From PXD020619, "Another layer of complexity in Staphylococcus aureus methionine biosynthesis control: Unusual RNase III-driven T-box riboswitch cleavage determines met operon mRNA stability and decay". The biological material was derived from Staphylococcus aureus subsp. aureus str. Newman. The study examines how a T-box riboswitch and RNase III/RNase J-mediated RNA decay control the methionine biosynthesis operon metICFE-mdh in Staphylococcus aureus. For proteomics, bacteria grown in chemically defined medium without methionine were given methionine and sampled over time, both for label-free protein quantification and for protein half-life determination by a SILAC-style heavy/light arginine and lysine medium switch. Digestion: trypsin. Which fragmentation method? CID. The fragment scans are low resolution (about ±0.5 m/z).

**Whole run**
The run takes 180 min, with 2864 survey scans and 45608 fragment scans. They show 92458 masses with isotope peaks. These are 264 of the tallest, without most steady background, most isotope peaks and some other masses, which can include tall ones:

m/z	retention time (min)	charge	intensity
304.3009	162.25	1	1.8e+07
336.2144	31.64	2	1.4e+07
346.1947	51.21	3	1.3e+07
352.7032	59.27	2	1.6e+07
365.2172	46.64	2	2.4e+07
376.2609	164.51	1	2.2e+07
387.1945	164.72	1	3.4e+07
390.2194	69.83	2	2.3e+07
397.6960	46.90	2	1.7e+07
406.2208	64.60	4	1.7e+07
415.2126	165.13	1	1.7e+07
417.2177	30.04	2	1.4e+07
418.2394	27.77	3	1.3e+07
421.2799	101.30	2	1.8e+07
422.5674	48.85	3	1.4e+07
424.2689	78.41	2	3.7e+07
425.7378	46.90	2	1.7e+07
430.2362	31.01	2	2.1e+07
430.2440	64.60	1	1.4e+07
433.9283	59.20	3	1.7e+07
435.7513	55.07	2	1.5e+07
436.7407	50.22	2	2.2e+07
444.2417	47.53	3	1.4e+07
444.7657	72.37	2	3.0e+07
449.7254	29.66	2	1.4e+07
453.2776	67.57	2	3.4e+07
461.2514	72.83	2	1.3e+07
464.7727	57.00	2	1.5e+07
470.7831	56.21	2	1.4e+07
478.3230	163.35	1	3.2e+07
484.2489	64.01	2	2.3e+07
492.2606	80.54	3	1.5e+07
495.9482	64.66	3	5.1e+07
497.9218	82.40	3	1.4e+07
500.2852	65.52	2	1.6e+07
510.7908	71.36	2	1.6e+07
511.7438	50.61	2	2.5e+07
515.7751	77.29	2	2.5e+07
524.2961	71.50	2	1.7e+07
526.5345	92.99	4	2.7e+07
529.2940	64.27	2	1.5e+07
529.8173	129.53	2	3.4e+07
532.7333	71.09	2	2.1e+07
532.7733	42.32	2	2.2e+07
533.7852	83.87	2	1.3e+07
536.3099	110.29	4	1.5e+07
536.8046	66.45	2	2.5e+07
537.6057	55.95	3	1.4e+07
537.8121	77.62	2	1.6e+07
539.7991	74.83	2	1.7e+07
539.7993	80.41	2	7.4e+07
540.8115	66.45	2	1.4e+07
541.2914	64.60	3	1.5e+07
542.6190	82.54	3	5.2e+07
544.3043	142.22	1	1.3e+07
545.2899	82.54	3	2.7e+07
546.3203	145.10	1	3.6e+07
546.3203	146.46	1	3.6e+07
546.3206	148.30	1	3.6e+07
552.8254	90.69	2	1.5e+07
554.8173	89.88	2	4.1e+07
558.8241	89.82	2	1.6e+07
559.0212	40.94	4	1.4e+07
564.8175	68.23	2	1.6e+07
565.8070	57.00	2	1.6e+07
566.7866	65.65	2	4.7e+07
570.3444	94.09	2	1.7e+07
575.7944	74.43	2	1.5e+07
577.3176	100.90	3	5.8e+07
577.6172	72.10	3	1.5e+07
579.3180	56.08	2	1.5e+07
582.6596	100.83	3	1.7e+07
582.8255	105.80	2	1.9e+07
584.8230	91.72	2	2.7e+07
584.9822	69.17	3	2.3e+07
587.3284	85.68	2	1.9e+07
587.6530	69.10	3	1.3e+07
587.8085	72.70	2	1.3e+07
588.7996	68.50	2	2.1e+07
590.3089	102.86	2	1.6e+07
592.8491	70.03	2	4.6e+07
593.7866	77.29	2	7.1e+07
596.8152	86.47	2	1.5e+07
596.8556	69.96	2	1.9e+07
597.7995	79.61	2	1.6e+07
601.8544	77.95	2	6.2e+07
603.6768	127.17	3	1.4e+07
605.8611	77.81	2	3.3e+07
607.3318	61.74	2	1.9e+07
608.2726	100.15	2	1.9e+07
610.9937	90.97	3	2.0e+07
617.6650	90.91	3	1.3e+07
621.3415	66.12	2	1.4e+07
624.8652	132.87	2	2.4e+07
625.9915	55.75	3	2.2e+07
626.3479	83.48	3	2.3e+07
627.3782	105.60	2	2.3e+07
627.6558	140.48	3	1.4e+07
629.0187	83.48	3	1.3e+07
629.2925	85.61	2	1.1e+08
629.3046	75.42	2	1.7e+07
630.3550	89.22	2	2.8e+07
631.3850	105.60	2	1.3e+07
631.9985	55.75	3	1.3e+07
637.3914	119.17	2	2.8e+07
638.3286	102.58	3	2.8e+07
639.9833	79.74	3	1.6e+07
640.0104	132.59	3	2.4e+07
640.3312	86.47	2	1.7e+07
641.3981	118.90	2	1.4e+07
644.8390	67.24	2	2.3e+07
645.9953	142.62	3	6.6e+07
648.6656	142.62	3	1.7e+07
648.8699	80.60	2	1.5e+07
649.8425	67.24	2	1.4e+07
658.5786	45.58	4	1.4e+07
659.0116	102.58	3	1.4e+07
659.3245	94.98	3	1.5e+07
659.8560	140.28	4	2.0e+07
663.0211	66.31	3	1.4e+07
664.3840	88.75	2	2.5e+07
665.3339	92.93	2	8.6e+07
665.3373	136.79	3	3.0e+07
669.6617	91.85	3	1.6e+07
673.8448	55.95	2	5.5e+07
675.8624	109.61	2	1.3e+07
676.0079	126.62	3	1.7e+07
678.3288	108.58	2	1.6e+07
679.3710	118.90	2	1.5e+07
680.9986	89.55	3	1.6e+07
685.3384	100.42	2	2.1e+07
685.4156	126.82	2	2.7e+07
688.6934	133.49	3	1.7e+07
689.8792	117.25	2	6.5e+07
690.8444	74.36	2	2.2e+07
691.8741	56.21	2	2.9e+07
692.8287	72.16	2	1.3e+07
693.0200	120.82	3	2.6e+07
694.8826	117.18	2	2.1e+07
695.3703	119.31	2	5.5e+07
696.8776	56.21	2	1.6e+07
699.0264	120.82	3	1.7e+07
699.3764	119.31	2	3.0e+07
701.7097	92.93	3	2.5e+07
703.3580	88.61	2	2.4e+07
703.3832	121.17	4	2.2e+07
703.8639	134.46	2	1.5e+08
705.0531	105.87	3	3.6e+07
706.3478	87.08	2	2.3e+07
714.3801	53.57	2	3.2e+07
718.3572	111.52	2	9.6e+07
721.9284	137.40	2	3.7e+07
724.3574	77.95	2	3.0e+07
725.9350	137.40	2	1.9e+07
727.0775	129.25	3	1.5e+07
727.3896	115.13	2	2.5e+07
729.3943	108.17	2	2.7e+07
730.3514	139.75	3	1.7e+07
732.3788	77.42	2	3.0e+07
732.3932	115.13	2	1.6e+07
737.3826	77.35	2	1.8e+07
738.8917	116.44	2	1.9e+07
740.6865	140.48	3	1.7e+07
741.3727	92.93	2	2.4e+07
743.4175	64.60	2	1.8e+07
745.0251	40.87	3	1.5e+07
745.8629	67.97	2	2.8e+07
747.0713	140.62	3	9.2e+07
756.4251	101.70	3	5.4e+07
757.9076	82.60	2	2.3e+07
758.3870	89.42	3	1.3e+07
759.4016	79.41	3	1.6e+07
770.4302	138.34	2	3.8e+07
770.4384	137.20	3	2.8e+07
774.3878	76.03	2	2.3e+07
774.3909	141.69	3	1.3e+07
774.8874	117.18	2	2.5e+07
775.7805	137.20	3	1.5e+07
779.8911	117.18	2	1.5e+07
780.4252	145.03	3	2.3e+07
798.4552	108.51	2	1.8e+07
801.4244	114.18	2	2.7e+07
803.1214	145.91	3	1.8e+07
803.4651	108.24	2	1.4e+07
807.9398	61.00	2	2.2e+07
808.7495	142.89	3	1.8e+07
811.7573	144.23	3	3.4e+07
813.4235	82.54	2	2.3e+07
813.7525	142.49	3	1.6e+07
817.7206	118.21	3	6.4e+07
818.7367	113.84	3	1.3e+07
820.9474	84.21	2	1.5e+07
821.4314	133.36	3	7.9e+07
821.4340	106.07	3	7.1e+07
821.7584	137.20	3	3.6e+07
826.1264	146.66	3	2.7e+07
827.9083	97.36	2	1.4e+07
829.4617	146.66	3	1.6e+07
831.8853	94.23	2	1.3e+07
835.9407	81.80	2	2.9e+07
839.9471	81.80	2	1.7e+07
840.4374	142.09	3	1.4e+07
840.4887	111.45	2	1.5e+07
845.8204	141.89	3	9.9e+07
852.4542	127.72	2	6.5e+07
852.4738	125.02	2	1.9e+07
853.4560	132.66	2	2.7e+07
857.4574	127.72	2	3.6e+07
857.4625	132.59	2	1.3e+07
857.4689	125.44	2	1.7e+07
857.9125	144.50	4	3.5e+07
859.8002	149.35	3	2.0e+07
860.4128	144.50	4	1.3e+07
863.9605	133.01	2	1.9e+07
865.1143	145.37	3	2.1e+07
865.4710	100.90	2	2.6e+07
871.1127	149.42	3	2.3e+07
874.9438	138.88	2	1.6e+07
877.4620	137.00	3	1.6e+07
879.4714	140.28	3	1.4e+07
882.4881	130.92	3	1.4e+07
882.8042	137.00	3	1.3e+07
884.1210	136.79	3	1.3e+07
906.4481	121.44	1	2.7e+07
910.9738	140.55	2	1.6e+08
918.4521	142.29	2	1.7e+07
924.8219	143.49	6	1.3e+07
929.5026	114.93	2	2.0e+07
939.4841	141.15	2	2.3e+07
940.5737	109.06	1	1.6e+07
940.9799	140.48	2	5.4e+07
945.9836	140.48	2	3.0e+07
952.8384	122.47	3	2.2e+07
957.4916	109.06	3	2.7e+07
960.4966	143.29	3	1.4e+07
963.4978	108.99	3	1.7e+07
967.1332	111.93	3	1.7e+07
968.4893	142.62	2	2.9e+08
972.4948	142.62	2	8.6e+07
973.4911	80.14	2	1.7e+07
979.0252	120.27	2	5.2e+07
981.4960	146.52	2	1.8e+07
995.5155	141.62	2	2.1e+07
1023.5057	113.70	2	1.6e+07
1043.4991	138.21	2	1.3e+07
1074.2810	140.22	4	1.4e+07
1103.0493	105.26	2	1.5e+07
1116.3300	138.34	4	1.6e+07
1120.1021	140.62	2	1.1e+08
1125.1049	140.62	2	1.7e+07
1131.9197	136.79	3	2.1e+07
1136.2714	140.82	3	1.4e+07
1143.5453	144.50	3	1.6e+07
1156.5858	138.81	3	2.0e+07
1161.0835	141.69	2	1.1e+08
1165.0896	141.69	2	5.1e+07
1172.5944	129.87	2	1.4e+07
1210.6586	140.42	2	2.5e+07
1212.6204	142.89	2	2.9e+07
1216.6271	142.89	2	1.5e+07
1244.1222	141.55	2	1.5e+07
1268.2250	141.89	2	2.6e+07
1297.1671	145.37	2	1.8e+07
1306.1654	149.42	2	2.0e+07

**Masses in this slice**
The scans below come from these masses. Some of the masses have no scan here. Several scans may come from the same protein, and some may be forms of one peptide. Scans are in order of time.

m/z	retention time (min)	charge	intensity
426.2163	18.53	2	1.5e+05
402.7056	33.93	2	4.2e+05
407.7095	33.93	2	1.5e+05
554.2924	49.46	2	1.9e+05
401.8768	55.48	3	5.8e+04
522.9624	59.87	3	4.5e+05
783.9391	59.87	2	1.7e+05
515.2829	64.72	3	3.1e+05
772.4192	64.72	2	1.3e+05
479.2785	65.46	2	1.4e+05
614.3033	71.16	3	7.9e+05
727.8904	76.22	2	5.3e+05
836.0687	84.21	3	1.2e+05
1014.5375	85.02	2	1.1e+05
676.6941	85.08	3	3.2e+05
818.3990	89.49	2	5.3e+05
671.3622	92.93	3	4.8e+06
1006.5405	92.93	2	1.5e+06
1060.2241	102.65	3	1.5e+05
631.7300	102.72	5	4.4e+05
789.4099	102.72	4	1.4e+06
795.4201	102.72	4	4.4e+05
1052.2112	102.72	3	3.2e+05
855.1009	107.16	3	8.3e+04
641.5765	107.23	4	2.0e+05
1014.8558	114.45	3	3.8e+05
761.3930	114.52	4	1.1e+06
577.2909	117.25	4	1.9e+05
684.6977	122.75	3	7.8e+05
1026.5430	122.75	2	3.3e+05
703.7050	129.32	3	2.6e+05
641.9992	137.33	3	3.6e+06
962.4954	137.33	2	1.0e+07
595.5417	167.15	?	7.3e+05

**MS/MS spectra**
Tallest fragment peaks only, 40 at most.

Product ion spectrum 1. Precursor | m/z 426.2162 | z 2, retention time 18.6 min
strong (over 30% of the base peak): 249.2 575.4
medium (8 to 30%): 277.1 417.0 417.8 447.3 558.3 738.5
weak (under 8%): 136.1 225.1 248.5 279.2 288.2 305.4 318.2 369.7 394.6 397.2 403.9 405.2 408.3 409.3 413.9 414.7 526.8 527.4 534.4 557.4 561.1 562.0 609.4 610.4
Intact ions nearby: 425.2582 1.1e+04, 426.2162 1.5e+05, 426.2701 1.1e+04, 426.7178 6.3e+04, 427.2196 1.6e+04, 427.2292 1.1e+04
Matched peaks: y3 (318.2) | y4 (447.3) | y5 (575.4) | y6 (738.5) | y6 2+ (369.7) | b2 (277.1) | b3 (405.2) | y5-H2O (557.4) | y5-NH3 (558.3) | a2 (249.2) | precursor-H2O 2+ (417.0) | immonium Y (136.1)
Leading candidate: LYQENGK
Est. probability: 99%
Could also be: -
Protein: Uncharacterized protein (NWMN_1746, A0A0H3KHB9)

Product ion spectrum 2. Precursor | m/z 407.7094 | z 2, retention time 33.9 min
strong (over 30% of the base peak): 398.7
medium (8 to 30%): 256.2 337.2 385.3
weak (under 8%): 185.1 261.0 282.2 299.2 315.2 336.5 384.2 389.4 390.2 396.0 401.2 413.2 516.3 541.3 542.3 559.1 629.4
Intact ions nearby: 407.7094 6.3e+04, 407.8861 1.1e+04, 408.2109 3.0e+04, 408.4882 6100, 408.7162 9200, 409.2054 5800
Matched peaks: y1 (185.1) | y2 (256.2) | y3 (385.3) | y4 (516.3) | b4-NH3 (413.2) | b5-NH3 (542.3) | precursor-H2O 2+ (398.7)
Leading candidate: QGLMEAR[Label:13C(6)15N(4)]
Est. probability: 99%
Could also be: -
Protein: Uncharacterized protein (NWMN_1746, A0A0H3KHB9)

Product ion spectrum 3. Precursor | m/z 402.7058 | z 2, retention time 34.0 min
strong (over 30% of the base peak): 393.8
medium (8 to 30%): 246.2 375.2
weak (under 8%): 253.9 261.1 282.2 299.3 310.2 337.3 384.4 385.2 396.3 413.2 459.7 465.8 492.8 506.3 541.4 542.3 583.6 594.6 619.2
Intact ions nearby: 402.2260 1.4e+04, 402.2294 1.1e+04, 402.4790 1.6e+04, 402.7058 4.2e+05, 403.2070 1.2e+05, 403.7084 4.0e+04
Relative to scan 2, this peptide measures about 10.01 Da lighter. Shifted by that mass: scan 2's y2 to 246.2, y3 to 375.2, y4 to 506.3.
Matched peaks: y2 (246.2) | y3 (375.2) | y4 (506.3) | b4-NH3 (413.2) | b5-NH3 (542.3) | precursor-H2O 2+ (393.8)
Leading candidate: QGLMEAR
Est. probability: 99%
Could also be: -
Protein: Uncharacterized protein (NWMN_1746, A0A0H3KHB9)

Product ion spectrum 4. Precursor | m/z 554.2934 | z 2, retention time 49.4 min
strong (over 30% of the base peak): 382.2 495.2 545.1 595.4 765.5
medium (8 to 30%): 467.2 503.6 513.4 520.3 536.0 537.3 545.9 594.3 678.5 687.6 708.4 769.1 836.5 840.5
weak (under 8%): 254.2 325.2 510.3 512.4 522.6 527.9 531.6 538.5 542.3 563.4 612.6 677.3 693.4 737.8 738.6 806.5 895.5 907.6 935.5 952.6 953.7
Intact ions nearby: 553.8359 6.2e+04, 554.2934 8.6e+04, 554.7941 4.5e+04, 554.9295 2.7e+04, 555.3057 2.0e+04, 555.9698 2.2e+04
Matched peaks: y5 (595.4) | y6 (708.4) | y7 (765.5) | y8 (836.5) | y9 (907.6) | b6 (513.4) | b4-H2O (325.2) | b5-H2O (382.2) | b6-H2O (495.2) | b10-H2O (935.5) | precursor-H2O 2+ (545.1)
Leading candidate: EAAAGLPEDVK[Label:13C(6)15N(2)]
Est. probability: 99%
Could also be: -
Protein: Uncharacterized protein (NWMN_1746, A0A0H3KHB9)

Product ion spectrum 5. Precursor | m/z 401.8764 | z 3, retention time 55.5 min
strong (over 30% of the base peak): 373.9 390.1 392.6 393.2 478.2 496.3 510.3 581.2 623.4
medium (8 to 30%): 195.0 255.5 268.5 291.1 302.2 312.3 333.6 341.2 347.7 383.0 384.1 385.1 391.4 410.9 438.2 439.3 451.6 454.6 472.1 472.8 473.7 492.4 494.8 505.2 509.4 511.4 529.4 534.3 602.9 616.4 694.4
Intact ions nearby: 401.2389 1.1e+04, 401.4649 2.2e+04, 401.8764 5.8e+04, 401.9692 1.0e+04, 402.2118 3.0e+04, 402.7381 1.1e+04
Matched peaks: y2 (302.2) | y3 (439.3) | y4 (510.3) | y5 (623.4) | y5 2+ (312.3) | y8 2+ (505.2) | b2 (195.0) | b5 (581.2) | b5 2+ (291.1) | b8 2+ (451.6) | b6 2+ or y6 2+ (347.7) | y6 or b6 (694.4) | y4 13C (511.4)
Leading candidate: GHEWALAHFK[Label:13C(6)15N(2)]
Est. probability: 99%
Could also be: -
Protein: Isochorismatase family protein (NWMN_1856, A0A0H3K9A7)

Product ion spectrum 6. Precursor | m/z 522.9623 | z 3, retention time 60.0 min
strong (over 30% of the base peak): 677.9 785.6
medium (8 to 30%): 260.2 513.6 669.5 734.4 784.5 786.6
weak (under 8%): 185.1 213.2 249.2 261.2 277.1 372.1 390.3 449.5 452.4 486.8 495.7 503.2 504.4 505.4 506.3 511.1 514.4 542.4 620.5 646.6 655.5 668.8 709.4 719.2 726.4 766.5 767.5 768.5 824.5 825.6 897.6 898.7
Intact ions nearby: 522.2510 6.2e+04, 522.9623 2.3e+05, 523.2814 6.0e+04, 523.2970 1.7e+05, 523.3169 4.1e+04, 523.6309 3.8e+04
Matched peaks: y8 2+ (495.7) | y11 2+ (677.9) | y12 2+ (734.4) | b2 (213.2)
Leading candidate: VIDK[Label:13C(6)15N(2)]LTNENYTIK[Label:13C(6)15N(2)]
Est. probability: 95%
Could also be: -
Protein: Aerobic glycerol-3-phosphate dehydrogenase (glpD, Q99UH2)

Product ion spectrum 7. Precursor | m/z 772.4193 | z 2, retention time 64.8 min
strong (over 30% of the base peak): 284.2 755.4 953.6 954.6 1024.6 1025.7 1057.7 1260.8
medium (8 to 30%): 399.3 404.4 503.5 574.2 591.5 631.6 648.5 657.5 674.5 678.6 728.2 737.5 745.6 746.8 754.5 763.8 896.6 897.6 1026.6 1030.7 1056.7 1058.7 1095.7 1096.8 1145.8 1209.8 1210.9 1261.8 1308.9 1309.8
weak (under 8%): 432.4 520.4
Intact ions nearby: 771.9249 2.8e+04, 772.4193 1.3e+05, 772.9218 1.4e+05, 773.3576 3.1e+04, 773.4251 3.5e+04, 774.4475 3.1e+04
Matched peaks: y2 (284.2) | y3 (399.3) | y7 (896.6) | y8 (953.6) | y9 (1024.6) | y10 (1095.7) | y11 (1209.8) | y12 (1308.9) | b5 (520.4) | b6 (591.5) | b7 (648.5) | b8 (745.6) | b10 (1030.7) | b11 (1145.8) | b12 (1260.8) | b4-NH3 (432.4) | b5-NH3 (503.5) | precursor-H2O 2+ (763.8) | y7 13C (897.6) | y8 13C (954.6) | y9 13C (1025.7) | y10 13C (1096.8) | y11 13C (1210.9) | b12 13C (1261.8) | y12 13C (1309.8)
Leading candidate: K[Label:13C(6)15N(2)]VVNAAGPWVDDVR[Label:13C(6)15N(4)]
Est. probability: 99%
Could also be: -
Protein: Aerobic glycerol-3-phosphate dehydrogenase (glpD, Q99UH2)

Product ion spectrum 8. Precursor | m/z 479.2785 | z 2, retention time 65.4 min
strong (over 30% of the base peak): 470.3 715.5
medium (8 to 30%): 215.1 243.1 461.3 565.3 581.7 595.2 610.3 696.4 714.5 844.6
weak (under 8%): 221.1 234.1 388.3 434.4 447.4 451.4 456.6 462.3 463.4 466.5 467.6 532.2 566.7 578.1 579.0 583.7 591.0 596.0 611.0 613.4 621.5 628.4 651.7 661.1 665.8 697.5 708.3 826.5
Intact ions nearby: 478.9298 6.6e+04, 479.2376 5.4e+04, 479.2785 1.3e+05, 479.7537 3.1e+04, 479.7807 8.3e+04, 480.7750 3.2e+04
Matched peaks: y6 (628.4) | y7 (715.5) | y8 (844.6) | b2 (243.1) | y8-H2O (826.5) | a2 (215.1) | precursor-H2O 2+ (470.3)
Leading candidate: IESGGFVLK[Label:13C(6)15N(2)]
Est. probability: 98%
Could also be: -
Protein: tRNA pseudouridine synthase B (truB, A6QGH0)

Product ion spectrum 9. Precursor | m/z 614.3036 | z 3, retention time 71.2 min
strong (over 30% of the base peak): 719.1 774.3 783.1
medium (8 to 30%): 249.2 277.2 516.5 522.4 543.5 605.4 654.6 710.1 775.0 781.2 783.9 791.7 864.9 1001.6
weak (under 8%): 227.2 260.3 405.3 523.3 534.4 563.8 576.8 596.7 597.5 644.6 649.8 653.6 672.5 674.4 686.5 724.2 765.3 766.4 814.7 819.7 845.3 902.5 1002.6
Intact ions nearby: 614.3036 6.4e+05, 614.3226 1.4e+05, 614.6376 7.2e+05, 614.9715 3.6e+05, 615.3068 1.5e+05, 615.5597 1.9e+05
Relative to scan 1, the neutral mass is about 989.47 Da heavier. Recurring here: that scan's b2 and b3. Moved by the same mass, divided by the ion's charge: scan 1's y6 2+ to 864.9 (y15 2+ here).
Matched peaks: y2 (260.3) | y5 (543.5) | y6 (672.5) | y7 (819.7) | y13 2+ (719.1) | y14 2+ (783.1) | y14 3+ (522.4) | y15 2+ (864.9) | b2 (277.2) | b3 (405.3) | b4 (534.4) | b14 2+ (791.7) | y13-H2O 2+ (710.1) | y14-H2O 2+ (774.3) | a2 (249.2) | y14-H2O 3+ or b4-H2O (516.5) | y12 2+ or y6-H2O (654.6)
Leading candidate: LYQEN[Deamidated]GKTSFEPADLK
Est. probability: 80%
Could also be: -
Protein: Uncharacterized protein (NWMN_1746, A0A0H3KHB9), if the peptide is right

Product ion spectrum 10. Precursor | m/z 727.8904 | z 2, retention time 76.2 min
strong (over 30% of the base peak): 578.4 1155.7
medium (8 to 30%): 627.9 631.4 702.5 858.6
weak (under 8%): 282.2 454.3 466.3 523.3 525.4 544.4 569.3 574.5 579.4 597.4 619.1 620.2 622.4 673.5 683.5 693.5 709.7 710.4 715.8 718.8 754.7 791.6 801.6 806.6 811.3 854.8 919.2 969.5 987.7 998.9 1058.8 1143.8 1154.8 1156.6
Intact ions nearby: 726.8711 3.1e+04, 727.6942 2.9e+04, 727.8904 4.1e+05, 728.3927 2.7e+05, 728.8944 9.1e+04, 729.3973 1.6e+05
Matched peaks: y4 (544.4) | y5 (631.4) | y6 (702.5) | y7 (801.6) | y8 (858.6) | y9 (987.7) | y11 (1155.7) | y11 2+ (578.4) | y12 2+ (627.9) | b6 (597.4) | y9-H2O (969.5) | b3-H2O (282.2) | b9-H2O (806.6) | b12-H2O (1154.8) | y11 13C (1156.6)
Leading candidate: ISVPAEGVASFNQK[Label:13C(6)15N(2)]
Est. probability: 99%
Could also be: -
Protein: Isochorismatase family protein (NWMN_1856, A0A0H3K9A7)

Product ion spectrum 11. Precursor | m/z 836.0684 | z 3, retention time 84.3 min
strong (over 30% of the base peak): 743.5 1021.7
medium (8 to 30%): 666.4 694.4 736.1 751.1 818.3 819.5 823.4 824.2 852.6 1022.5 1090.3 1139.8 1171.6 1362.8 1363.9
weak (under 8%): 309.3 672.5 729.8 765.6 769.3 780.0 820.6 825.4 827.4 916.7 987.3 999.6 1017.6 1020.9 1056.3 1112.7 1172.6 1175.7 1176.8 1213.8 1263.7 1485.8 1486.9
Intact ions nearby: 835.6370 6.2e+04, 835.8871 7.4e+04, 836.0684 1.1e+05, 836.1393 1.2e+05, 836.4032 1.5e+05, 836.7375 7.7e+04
Matched peaks: y6 (666.4) | y7 (765.6) | y8 (852.6) | y9 (999.6) | y11 (1171.6) | y14 (1485.8) | y14 2+ (743.5) | y15 2+ (823.4) | y16 2+ (916.7) | y19 2+ (1090.3) | y20 2+ (1139.8) | b10 (1175.7) | b20 2+ (1112.7) | b8 or y18 2+ (1021.7) | y11 13C (1172.6) | b10 13C (1176.8) | y14 13C (1486.9)
Leading candidate: NNVK[Label:13C(6)15N(2)]PNWC[Carbamidomethyl]PGC[Carbamidomethyl]GDFSVQAAIQK[Label:13C(6)15N(2)]
Est. probability: 99%
Could also be: -
Protein: Pyruvate ferredoxin oxidoreductase, beta subunit (porB, A0A0H3KCH0)

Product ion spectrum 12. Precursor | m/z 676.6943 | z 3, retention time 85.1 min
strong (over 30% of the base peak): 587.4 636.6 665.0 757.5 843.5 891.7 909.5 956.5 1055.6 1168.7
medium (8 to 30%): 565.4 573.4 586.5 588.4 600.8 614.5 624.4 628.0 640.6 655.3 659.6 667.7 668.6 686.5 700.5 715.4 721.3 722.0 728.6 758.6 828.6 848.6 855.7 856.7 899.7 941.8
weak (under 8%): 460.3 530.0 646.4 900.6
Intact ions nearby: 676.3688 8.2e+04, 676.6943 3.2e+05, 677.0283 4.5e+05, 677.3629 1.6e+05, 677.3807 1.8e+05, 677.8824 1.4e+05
Matched peaks: y5 (587.4) | y6 (700.5) | y7 (757.5) | y8 (828.6) | y9 (899.7) | y12 2+ (614.5) | y14 2+ (728.6) | y17 2+ (891.7) | b4 (460.3) | b5 (573.4) | b6 (686.5) | b9 2+ (530.0) | b10 2+ (565.4) | b11 2+ (600.8) | b12 2+ (636.6) | b13 2+ (665.0) | b14 2+ (721.3) | b18 2+ (941.8) | b6-H2O (668.6) | y5 13C (588.4) | y7 13C (758.6) | y9 13C (900.6)
Leading candidate: M[Oxidation]VNVILDKEAAAGLPEDVK
Est. probability: 99%
Could also be: -
Protein: Uncharacterized protein (NWMN_1746, A0A0H3KHB9)

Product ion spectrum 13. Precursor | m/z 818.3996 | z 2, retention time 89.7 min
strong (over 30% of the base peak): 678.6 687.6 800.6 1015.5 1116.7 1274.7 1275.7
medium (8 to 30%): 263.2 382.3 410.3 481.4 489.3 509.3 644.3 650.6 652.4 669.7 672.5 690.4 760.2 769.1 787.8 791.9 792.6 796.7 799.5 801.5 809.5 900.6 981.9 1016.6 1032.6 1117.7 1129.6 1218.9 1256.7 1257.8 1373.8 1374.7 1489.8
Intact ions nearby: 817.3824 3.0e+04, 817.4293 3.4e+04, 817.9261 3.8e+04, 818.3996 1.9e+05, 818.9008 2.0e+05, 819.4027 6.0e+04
Matched peaks: y4 (489.3) | y5 (652.4) | y6 (799.5) | y7 (900.6) | y8 (1015.5) | y9 (1116.7) | y11 (1274.7) | y12 (1373.8) | y12 2+ (687.6) | y13 2+ (769.1) | b2 (263.2) | b13 (1489.8) | y11-H2O (1256.7) | y12-H2O 2+ (678.6) | b10-H2O (1129.6) | y8 13C (1016.6) | y9 13C (1117.7) | y11-H2O 13C (1257.8) | y11 13C (1275.7) | y12 13C (1374.7)
Leading candidate: VYVGTTDTFYDNIK
Est. probability: 99%
Could also be: -
Protein: a variant or close relative of Aerobic glycerol-3-phosphate dehydrogenase (glpD, Q99UH2)

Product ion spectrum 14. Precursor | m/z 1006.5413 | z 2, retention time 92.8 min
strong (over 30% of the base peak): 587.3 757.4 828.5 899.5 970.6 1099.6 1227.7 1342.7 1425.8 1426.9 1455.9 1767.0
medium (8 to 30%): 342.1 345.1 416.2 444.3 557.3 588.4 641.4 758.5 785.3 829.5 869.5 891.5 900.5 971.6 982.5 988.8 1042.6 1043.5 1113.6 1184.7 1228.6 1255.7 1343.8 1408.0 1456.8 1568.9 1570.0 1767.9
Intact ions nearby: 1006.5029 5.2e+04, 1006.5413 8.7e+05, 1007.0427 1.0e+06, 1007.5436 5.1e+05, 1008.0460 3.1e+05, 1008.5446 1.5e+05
Relative to scan 12, the neutral mass is about 15.99 Da lighter. The peaks in common include scan 12's y5, y7, y8, y9 and y17 2+. Shifted by that mass: that scan's b4 to 444.3, b5 to 557.3.
Matched peaks: y5 (587.3) | y7 (757.4) | y8 (828.5) | y9 (899.5) | y10 (970.6) | y11 (1099.6) | y12 (1227.7) | y13 (1342.7) | y14 (1455.9) | y15 (1568.9) | y17 2+ (891.5) | b3 (345.1) | b4 (444.3) | b5 (557.3) | b9 (1042.6) | b10 (1113.6) | b11 (1184.7) | b12 (1255.7) | b14 (1425.8) | b17 (1767.0) | a4 (416.2) | b7 or y15 2+ (785.3) | y5 13C (588.4) | y7 13C (758.5) | y8 13C (829.5) | y9 13C (900.5) | y10 13C (971.6) | b9 13C (1043.5) | y12 13C (1228.6) | y13 13C (1343.8) | b14 13C (1426.9) | y14 13C (1456.8) | b17 13C (1767.9)
Leading candidate: MVNVILDKEAAAGLPEDVK
Est. probability: 99%
Could also be: -
Protein: Uncharacterized protein (NWMN_1746, A0A0H3KHB9)

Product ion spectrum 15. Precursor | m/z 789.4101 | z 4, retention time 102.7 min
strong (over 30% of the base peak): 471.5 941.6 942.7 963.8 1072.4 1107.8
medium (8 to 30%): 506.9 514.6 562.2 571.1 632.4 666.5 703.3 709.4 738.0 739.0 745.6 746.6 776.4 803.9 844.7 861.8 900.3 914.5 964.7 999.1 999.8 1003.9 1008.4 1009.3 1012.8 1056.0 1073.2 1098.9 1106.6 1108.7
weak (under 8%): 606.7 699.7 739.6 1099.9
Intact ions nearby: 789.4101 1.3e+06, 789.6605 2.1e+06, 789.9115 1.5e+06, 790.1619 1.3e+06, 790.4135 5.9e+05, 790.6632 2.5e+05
Matched peaks: y6 (745.6) | y7 (844.7) | y8 (941.6) | y8 2+ (471.5) | y9 (1012.8) | y15 2+ (861.8) | y17 2+ (963.8) | y19 2+ (1056.0) | y20 3+ (738.0) | b16 2+ (900.3) | b18 2+ (1008.4) | b19 2+ (1072.4) | b20 2+ (1107.8) | b20 3+ (739.0) | y10 2+ or b10-H2O 2+ (571.1) | y5 or b5 (632.4) | y18 2+ or b18-H2O 2+ (999.1) | y8 13C (942.7)
Leading candidate: KQFNNNPTTIAGFHLDTDQAPVLDELKK
Est. probability: 99%
Could also be: -
Protein: Uncharacterized protein (NWMN_1746, A0A0H3KHB9)

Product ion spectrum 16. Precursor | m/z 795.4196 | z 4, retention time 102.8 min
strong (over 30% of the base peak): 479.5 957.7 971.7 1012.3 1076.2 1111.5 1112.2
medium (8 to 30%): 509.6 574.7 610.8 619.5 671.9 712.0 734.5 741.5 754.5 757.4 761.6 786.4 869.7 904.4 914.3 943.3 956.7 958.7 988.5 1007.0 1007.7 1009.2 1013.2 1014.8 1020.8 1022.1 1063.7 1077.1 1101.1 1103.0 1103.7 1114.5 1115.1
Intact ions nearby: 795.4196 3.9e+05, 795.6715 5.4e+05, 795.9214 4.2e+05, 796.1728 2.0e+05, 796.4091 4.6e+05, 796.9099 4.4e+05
Matched peaks: y6 (761.6) | y8 (957.7) | y8 2+ (479.5) | y15 2+ (869.7) | y16 2+ (943.3) | y17 2+ (971.7) | y18 2+ (1007.0) | y18 3+ (671.9) | y19 2+ (1063.7) | y20 2+ (1114.5) | b6 (754.5) | b11 2+ (619.5) | b16 2+ (904.4) | b18 2+ (1012.3) | b19 2+ (1076.2) | b20 2+ (1111.5) | y8 13C (958.7)
Leading candidate: K[Label:13C(6)15N(2)]QFNNNPTTIAGFHLDTDQAPVLDELK[Label:13C(6)15N(2)]K[Label:13C(6)15N(2)]
Est. probability: 99%
Could also be: -
Protein: Uncharacterized protein (NWMN_1746, A0A0H3KHB9)

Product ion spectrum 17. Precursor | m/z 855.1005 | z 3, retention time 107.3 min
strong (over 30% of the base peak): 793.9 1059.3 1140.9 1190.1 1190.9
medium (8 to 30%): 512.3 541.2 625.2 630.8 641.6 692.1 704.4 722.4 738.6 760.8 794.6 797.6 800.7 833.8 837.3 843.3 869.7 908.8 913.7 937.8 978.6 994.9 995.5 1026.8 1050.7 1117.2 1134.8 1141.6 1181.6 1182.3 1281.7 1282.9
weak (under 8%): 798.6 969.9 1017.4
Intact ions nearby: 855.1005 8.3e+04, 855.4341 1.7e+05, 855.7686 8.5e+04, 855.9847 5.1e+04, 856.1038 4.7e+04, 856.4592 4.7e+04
Matched peaks: y4 (512.3) | y6 (738.6) | y7 (869.7) | y10 (1281.7) | y11 2+ (692.1) | y16 2+ (937.8) | y17 2+ (994.9) | y18 2+ (1059.3) | y20 2+ (1190.1) | y20 3+ (793.9) | b12 (1282.9) | b16 2+ (913.7) | b17 2+ (969.9) | b18 2+ (1026.8) | b18-H2O 2+ (1017.4) | y19 2+ or b20 2+ (1140.9)
Leading candidate: AIVYENGPHVTTPEWMLLPMHK
Est. probability: 99%
Could also be: -
Protein: Aerobic glycerol-3-phosphate dehydrogenase (glpD, Q99UH2)

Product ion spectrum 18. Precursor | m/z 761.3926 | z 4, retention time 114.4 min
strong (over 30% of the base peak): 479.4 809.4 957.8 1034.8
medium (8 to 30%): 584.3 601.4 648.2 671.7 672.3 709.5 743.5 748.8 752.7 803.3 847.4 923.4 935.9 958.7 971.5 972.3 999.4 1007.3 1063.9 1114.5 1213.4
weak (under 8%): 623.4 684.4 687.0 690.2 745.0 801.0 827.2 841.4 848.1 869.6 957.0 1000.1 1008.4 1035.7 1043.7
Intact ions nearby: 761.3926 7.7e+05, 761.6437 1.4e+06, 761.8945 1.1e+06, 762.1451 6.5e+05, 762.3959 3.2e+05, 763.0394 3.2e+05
Relative to scan 16, the neutral mass is about 136.11 Da lighter. Shared peaks include scan 16's y8, y8 2+, y15 2+, y17 2+, y18 2+, y18 3+, y19 2+ and y20 2+. Moved by the same mass, divided by the ion's charge: that scan's b20 2+ to 1043.7 (b19 2+ here).
Matched peaks: y8 (957.8) | y8 2+ (479.4) | y12 2+ (687.0) | y14 2+ (801.0) | y15 2+ (869.6) | y17 2+ (971.5) | y18 2+ (1007.3) | y18 3+ (671.7) | y19 2+ (1063.9) | y19 3+ (709.5) | y20 2+ (1114.5) | y22 2+ (1213.4) | y22 3+ (809.4) | y23 3+ (847.4) | y25 3+ (923.4) | b19 2+ (1043.7) | b19-H2O 2+ (1034.8) | y17 3+ or y5 (648.2) | y6-H2O or y20 3+ (743.5) | y8 13C (958.7)
Leading candidate: QFNNNPTTIAGFHLDTDQAPVLDELK[Label:13C(6)15N(2)]K[Label:13C(6)15N(2)]
Est. probability: 99%
Could also be: -
Protein: Uncharacterized protein (NWMN_1746, A0A0H3KHB9)

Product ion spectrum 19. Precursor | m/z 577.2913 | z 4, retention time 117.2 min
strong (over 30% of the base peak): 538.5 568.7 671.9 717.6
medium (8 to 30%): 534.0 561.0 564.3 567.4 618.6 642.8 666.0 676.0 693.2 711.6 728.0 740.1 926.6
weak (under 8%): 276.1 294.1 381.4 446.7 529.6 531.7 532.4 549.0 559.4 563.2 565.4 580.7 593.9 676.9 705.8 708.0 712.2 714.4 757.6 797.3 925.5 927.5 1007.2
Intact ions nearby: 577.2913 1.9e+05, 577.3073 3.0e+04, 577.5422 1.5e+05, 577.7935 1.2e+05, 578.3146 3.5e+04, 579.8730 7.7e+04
Matched peaks: y9 2+ (561.0) | y10 2+ (618.6) | y11 2+ (676.0) | y12 2+ (740.1) | y13 2+ (797.3) | y18 3+ (717.6) | b6 (567.4) | b7 (714.4) | b11 2+ (593.9) | b13 2+ (708.0) | y16 3+ or b17 3+ (642.8) | y17 3+ or b18 3+ (671.9)
Leading candidate: GVHSADFNKDDIDRLLESFK
Est. probability: 99%
Could also be: -
Protein: tRNA pseudouridine synthase B (truB, A6QGH0)

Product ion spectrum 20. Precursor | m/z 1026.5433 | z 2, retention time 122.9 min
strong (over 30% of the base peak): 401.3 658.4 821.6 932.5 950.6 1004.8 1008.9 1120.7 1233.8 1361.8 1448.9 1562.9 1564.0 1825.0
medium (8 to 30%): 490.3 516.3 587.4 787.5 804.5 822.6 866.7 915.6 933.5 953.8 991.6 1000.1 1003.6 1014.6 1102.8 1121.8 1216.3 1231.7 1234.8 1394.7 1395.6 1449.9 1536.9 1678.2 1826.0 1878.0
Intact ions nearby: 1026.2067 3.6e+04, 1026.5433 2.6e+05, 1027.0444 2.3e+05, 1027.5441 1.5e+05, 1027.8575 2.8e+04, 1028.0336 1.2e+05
Matched peaks: y3 (401.3) | y4 (516.3) | y6 (658.4) | y7 (821.6) | y8 (950.6) | y10 (1120.7) | y11 (1233.8) | y12 (1361.8) | y13 (1448.9) | y14 (1562.9) | y16 (1825.0) | b4 (490.3) | b8 (932.5) | b10 (1102.8) | b11 (1231.7) | b12 (1394.7) | b14 (1536.9) | b17 (1878.0) | y7-NH3 (804.5) | y17-H2O 2+ (953.8) | b8-NH3 (915.6) | b9-NH3 (1014.6) | y5 or b5-NH3 (587.4) | y9-H2O or a9 (1003.6) | y7 13C (822.6) | y10 13C (1121.8) | y11 13C (1234.8) | b12 13C (1395.6) | y13 13C (1449.9) | y14 13C (1564.0) | y16 13C (1826.0)
Leading candidate: KVFDNSQLVAEYAADIIR
Est. probability: 99%
Could also be: -
Protein: Uncharacterized protein (NWMN_1746, A0A0H3KHB9)

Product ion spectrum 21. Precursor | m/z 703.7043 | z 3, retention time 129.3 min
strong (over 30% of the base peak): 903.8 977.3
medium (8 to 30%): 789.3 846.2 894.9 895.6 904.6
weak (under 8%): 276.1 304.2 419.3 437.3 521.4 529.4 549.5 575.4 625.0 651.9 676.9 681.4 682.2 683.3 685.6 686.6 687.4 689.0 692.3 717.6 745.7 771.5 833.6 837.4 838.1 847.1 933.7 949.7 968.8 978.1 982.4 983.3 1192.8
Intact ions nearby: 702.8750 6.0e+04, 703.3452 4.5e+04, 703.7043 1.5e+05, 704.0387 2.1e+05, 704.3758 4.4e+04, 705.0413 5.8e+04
Matched peaks: y4 (529.4) | y12 2+ (681.4) | y13 2+ (745.7) | y14 2+ (789.3) | y15 2+ (846.2) | y17 2+ (977.3) | b2 (304.2) | b12-H2O 2+ (689.0) | a2 (276.1) | y16 2+ or b16 2+ (903.8)
Leading candidate: [Carbamidomethyl]-VFDNSQLVAEYAADIIRK
Est. probability: 80%
Could also be: -
Protein: Uncharacterized protein (NWMN_1746, A0A0H3KHB9), if the peptide is right

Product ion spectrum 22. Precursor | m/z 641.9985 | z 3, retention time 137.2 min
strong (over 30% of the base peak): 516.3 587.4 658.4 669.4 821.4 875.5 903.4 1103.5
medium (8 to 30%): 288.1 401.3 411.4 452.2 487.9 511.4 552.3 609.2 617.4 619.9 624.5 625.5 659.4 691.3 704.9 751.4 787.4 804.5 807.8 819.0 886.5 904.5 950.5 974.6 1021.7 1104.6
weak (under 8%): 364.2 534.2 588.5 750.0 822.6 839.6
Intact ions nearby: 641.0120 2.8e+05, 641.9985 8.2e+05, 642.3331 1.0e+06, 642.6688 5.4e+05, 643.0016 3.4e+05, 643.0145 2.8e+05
Compared with scan 20, the neutral mass is about 128.10 Da lighter. The peaks in common include scan 20's y3, y4, y6, y7 and y8. Moved by the same mass: that scan's b8 to 804.5 (b7 here), b10 to 974.6 (b9 here), b11 to 1103.5 (b10 here).
Matched peaks: y2 (288.1) | y3 (401.3) | y4 (516.3) | y5 (587.4) | y6 (658.4) | y7 (821.4) | y7 2+ (411.4) | y8 (950.5) | y9 (1021.7) | y9 2+ (511.4) | y11 2+ (617.4) | y15 2+ (839.6) | b6 (691.3) | b7 (804.5) | b8 (903.4) | b8 2+ (452.2) | b9 (974.6) | b9 2+ (487.9) | b10 (1103.5) | b12 2+ (669.4) | b13 2+ (704.9) | b15 2+ (819.0) | b16 2+ (875.5) | b7-NH3 (787.4) | y5 13C (588.5) | y6 13C (659.4) | y7 13C (822.6) | b8 13C (904.5) | b10 13C (1104.6)
Leading candidate: VFDNSQLVAEYAADIIR
Est. probability: 99%
Could also be: -
Protein: Uncharacterized protein (NWMN_1746, A0A0H3KHB9)

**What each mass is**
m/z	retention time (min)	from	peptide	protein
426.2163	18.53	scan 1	LYQENGK	Uncharacterized protein (A0A0H3KHB9)
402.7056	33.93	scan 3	QGLMEAR	Uncharacterized protein (A0A0H3KHB9)
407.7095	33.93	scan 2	QGLMEAR[Label:13C(6)15N(4)]	Uncharacterized protein (A0A0H3KHB9)
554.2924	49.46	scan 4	EAAAGLPEDVK[Label:13C(6)15N(2)]	Uncharacterized protein (A0A0H3KHB9)
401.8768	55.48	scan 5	GHEWALAHFK[Label:13C(6)15N(2)]	Isochorismatase family protein (A0A0H3K9A7)
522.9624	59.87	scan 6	VIDK[Label:13C(6)15N(2)]LTNENYTIK[Label:13C(6)15N(2)]	glpD
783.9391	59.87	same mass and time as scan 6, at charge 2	VIDK[Label:13C(6)15N(2)]LTNENYTIK[Label:13C(6)15N(2)]	glpD
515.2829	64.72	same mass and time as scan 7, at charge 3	K[Label:13C(6)15N(2)]VVNAAGPWVDDVR[Label:13C(6)15N(4)]	glpD
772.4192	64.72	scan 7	K[Label:13C(6)15N(2)]VVNAAGPWVDDVR[Label:13C(6)15N(4)]	glpD
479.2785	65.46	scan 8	IESGGFVLK[Label:13C(6)15N(2)]	truB
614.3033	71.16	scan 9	LYQEN[Deamidated]GKTSFEPADLK (uncertain)	Uncharacterized protein (A0A0H3KHB9), if the peptide is right
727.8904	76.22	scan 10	ISVPAEGVASFNQK[Label:13C(6)15N(2)]	Isochorismatase family protein (A0A0H3K9A7)
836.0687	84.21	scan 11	NNVK[Label:13C(6)15N(2)]PNWC[Carbamidomethyl]PGC[Carbamidomethyl]GDFSVQAAIQK[Label:13C(6)15N(2)]	porB
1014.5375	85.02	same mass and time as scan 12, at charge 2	M[Oxidation]VNVILDKEAAAGLPEDVK	Uncharacterized protein (A0A0H3KHB9)
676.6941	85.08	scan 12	M[Oxidation]VNVILDKEAAAGLPEDVK	Uncharacterized protein (A0A0H3KHB9)
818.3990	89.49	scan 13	VYVGTTDTFYDNIK	a variant or close relative of glpD
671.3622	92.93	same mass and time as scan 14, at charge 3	MVNVILDKEAAAGLPEDVK	Uncharacterized protein (A0A0H3KHB9)
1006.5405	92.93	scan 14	MVNVILDKEAAAGLPEDVK	Uncharacterized protein (A0A0H3KHB9)
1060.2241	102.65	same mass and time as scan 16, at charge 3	K[Label:13C(6)15N(2)]QFNNNPTTIAGFHLDTDQAPVLDELK[Label:13C(6)15N(2)]K[Label:13C(6)15N(2)]	Uncharacterized protein (A0A0H3KHB9)
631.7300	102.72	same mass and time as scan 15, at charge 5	KQFNNNPTTIAGFHLDTDQAPVLDELKK	Uncharacterized protein (A0A0H3KHB9)
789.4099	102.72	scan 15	KQFNNNPTTIAGFHLDTDQAPVLDELKK	Uncharacterized protein (A0A0H3KHB9)
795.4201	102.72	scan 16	K[Label:13C(6)15N(2)]QFNNNPTTIAGFHLDTDQAPVLDELK[Label:13C(6)15N(2)]K[Label:13C(6)15N(2)]	Uncharacterized protein (A0A0H3KHB9)
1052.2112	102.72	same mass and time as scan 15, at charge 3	KQFNNNPTTIAGFHLDTDQAPVLDELKK	Uncharacterized protein (A0A0H3KHB9)
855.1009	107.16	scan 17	AIVYENGPHVTTPEWMLLPMHK	glpD
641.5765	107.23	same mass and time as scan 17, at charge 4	AIVYENGPHVTTPEWMLLPMHK	glpD
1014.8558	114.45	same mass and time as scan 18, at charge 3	QFNNNPTTIAGFHLDTDQAPVLDELK[Label:13C(6)15N(2)]K[Label:13C(6)15N(2)]	Uncharacterized protein (A0A0H3KHB9)
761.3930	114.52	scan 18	QFNNNPTTIAGFHLDTDQAPVLDELK[Label:13C(6)15N(2)]K[Label:13C(6)15N(2)]	Uncharacterized protein (A0A0H3KHB9)
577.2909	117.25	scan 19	GVHSADFNKDDIDRLLESFK	truB
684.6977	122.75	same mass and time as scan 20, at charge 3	KVFDNSQLVAEYAADIIR	Uncharacterized protein (A0A0H3KHB9)
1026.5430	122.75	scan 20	KVFDNSQLVAEYAADIIR	Uncharacterized protein (A0A0H3KHB9)
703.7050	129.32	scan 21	[Carbamidomethyl]-VFDNSQLVAEYAADIIRK (uncertain)	Uncharacterized protein (A0A0H3KHB9), if the peptide is right
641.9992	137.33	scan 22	VFDNSQLVAEYAADIIR	Uncharacterized protein (A0A0H3KHB9)
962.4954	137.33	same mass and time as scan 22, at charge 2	VFDNSQLVAEYAADIIR	Uncharacterized protein (A0A0H3KHB9)
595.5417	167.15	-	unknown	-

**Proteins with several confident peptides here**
- Scans 1, 2, 3, 4, 12, 14, 15, 16, 18, 20 and 22: 8 peptides of Uncharacterized protein (NWMN_1746, A0A0H3KHB9). These scans cover residues 6-51, 130-136, 154-160 and 173-191 of its 199 residues. Scans 9 and 21 may belong here too.
- Scans 5 and 10: 2 peptides of Isochorismatase family protein (NWMN_1856, A0A0H3K9A7). These scans cover residues 152-175 of its 186 residues.
- Scans 6, 7, 13 and 17: 4 peptides of Aerobic glycerol-3-phosphate dehydrogenase (glpD, Q99UH2) or of its close relatives.
- Scans 8 and 19: 2 peptides of tRNA pseudouridine synthase B (truB, A6QGH0). These scans cover residues 91-110 and 202-210 of its 305 residues.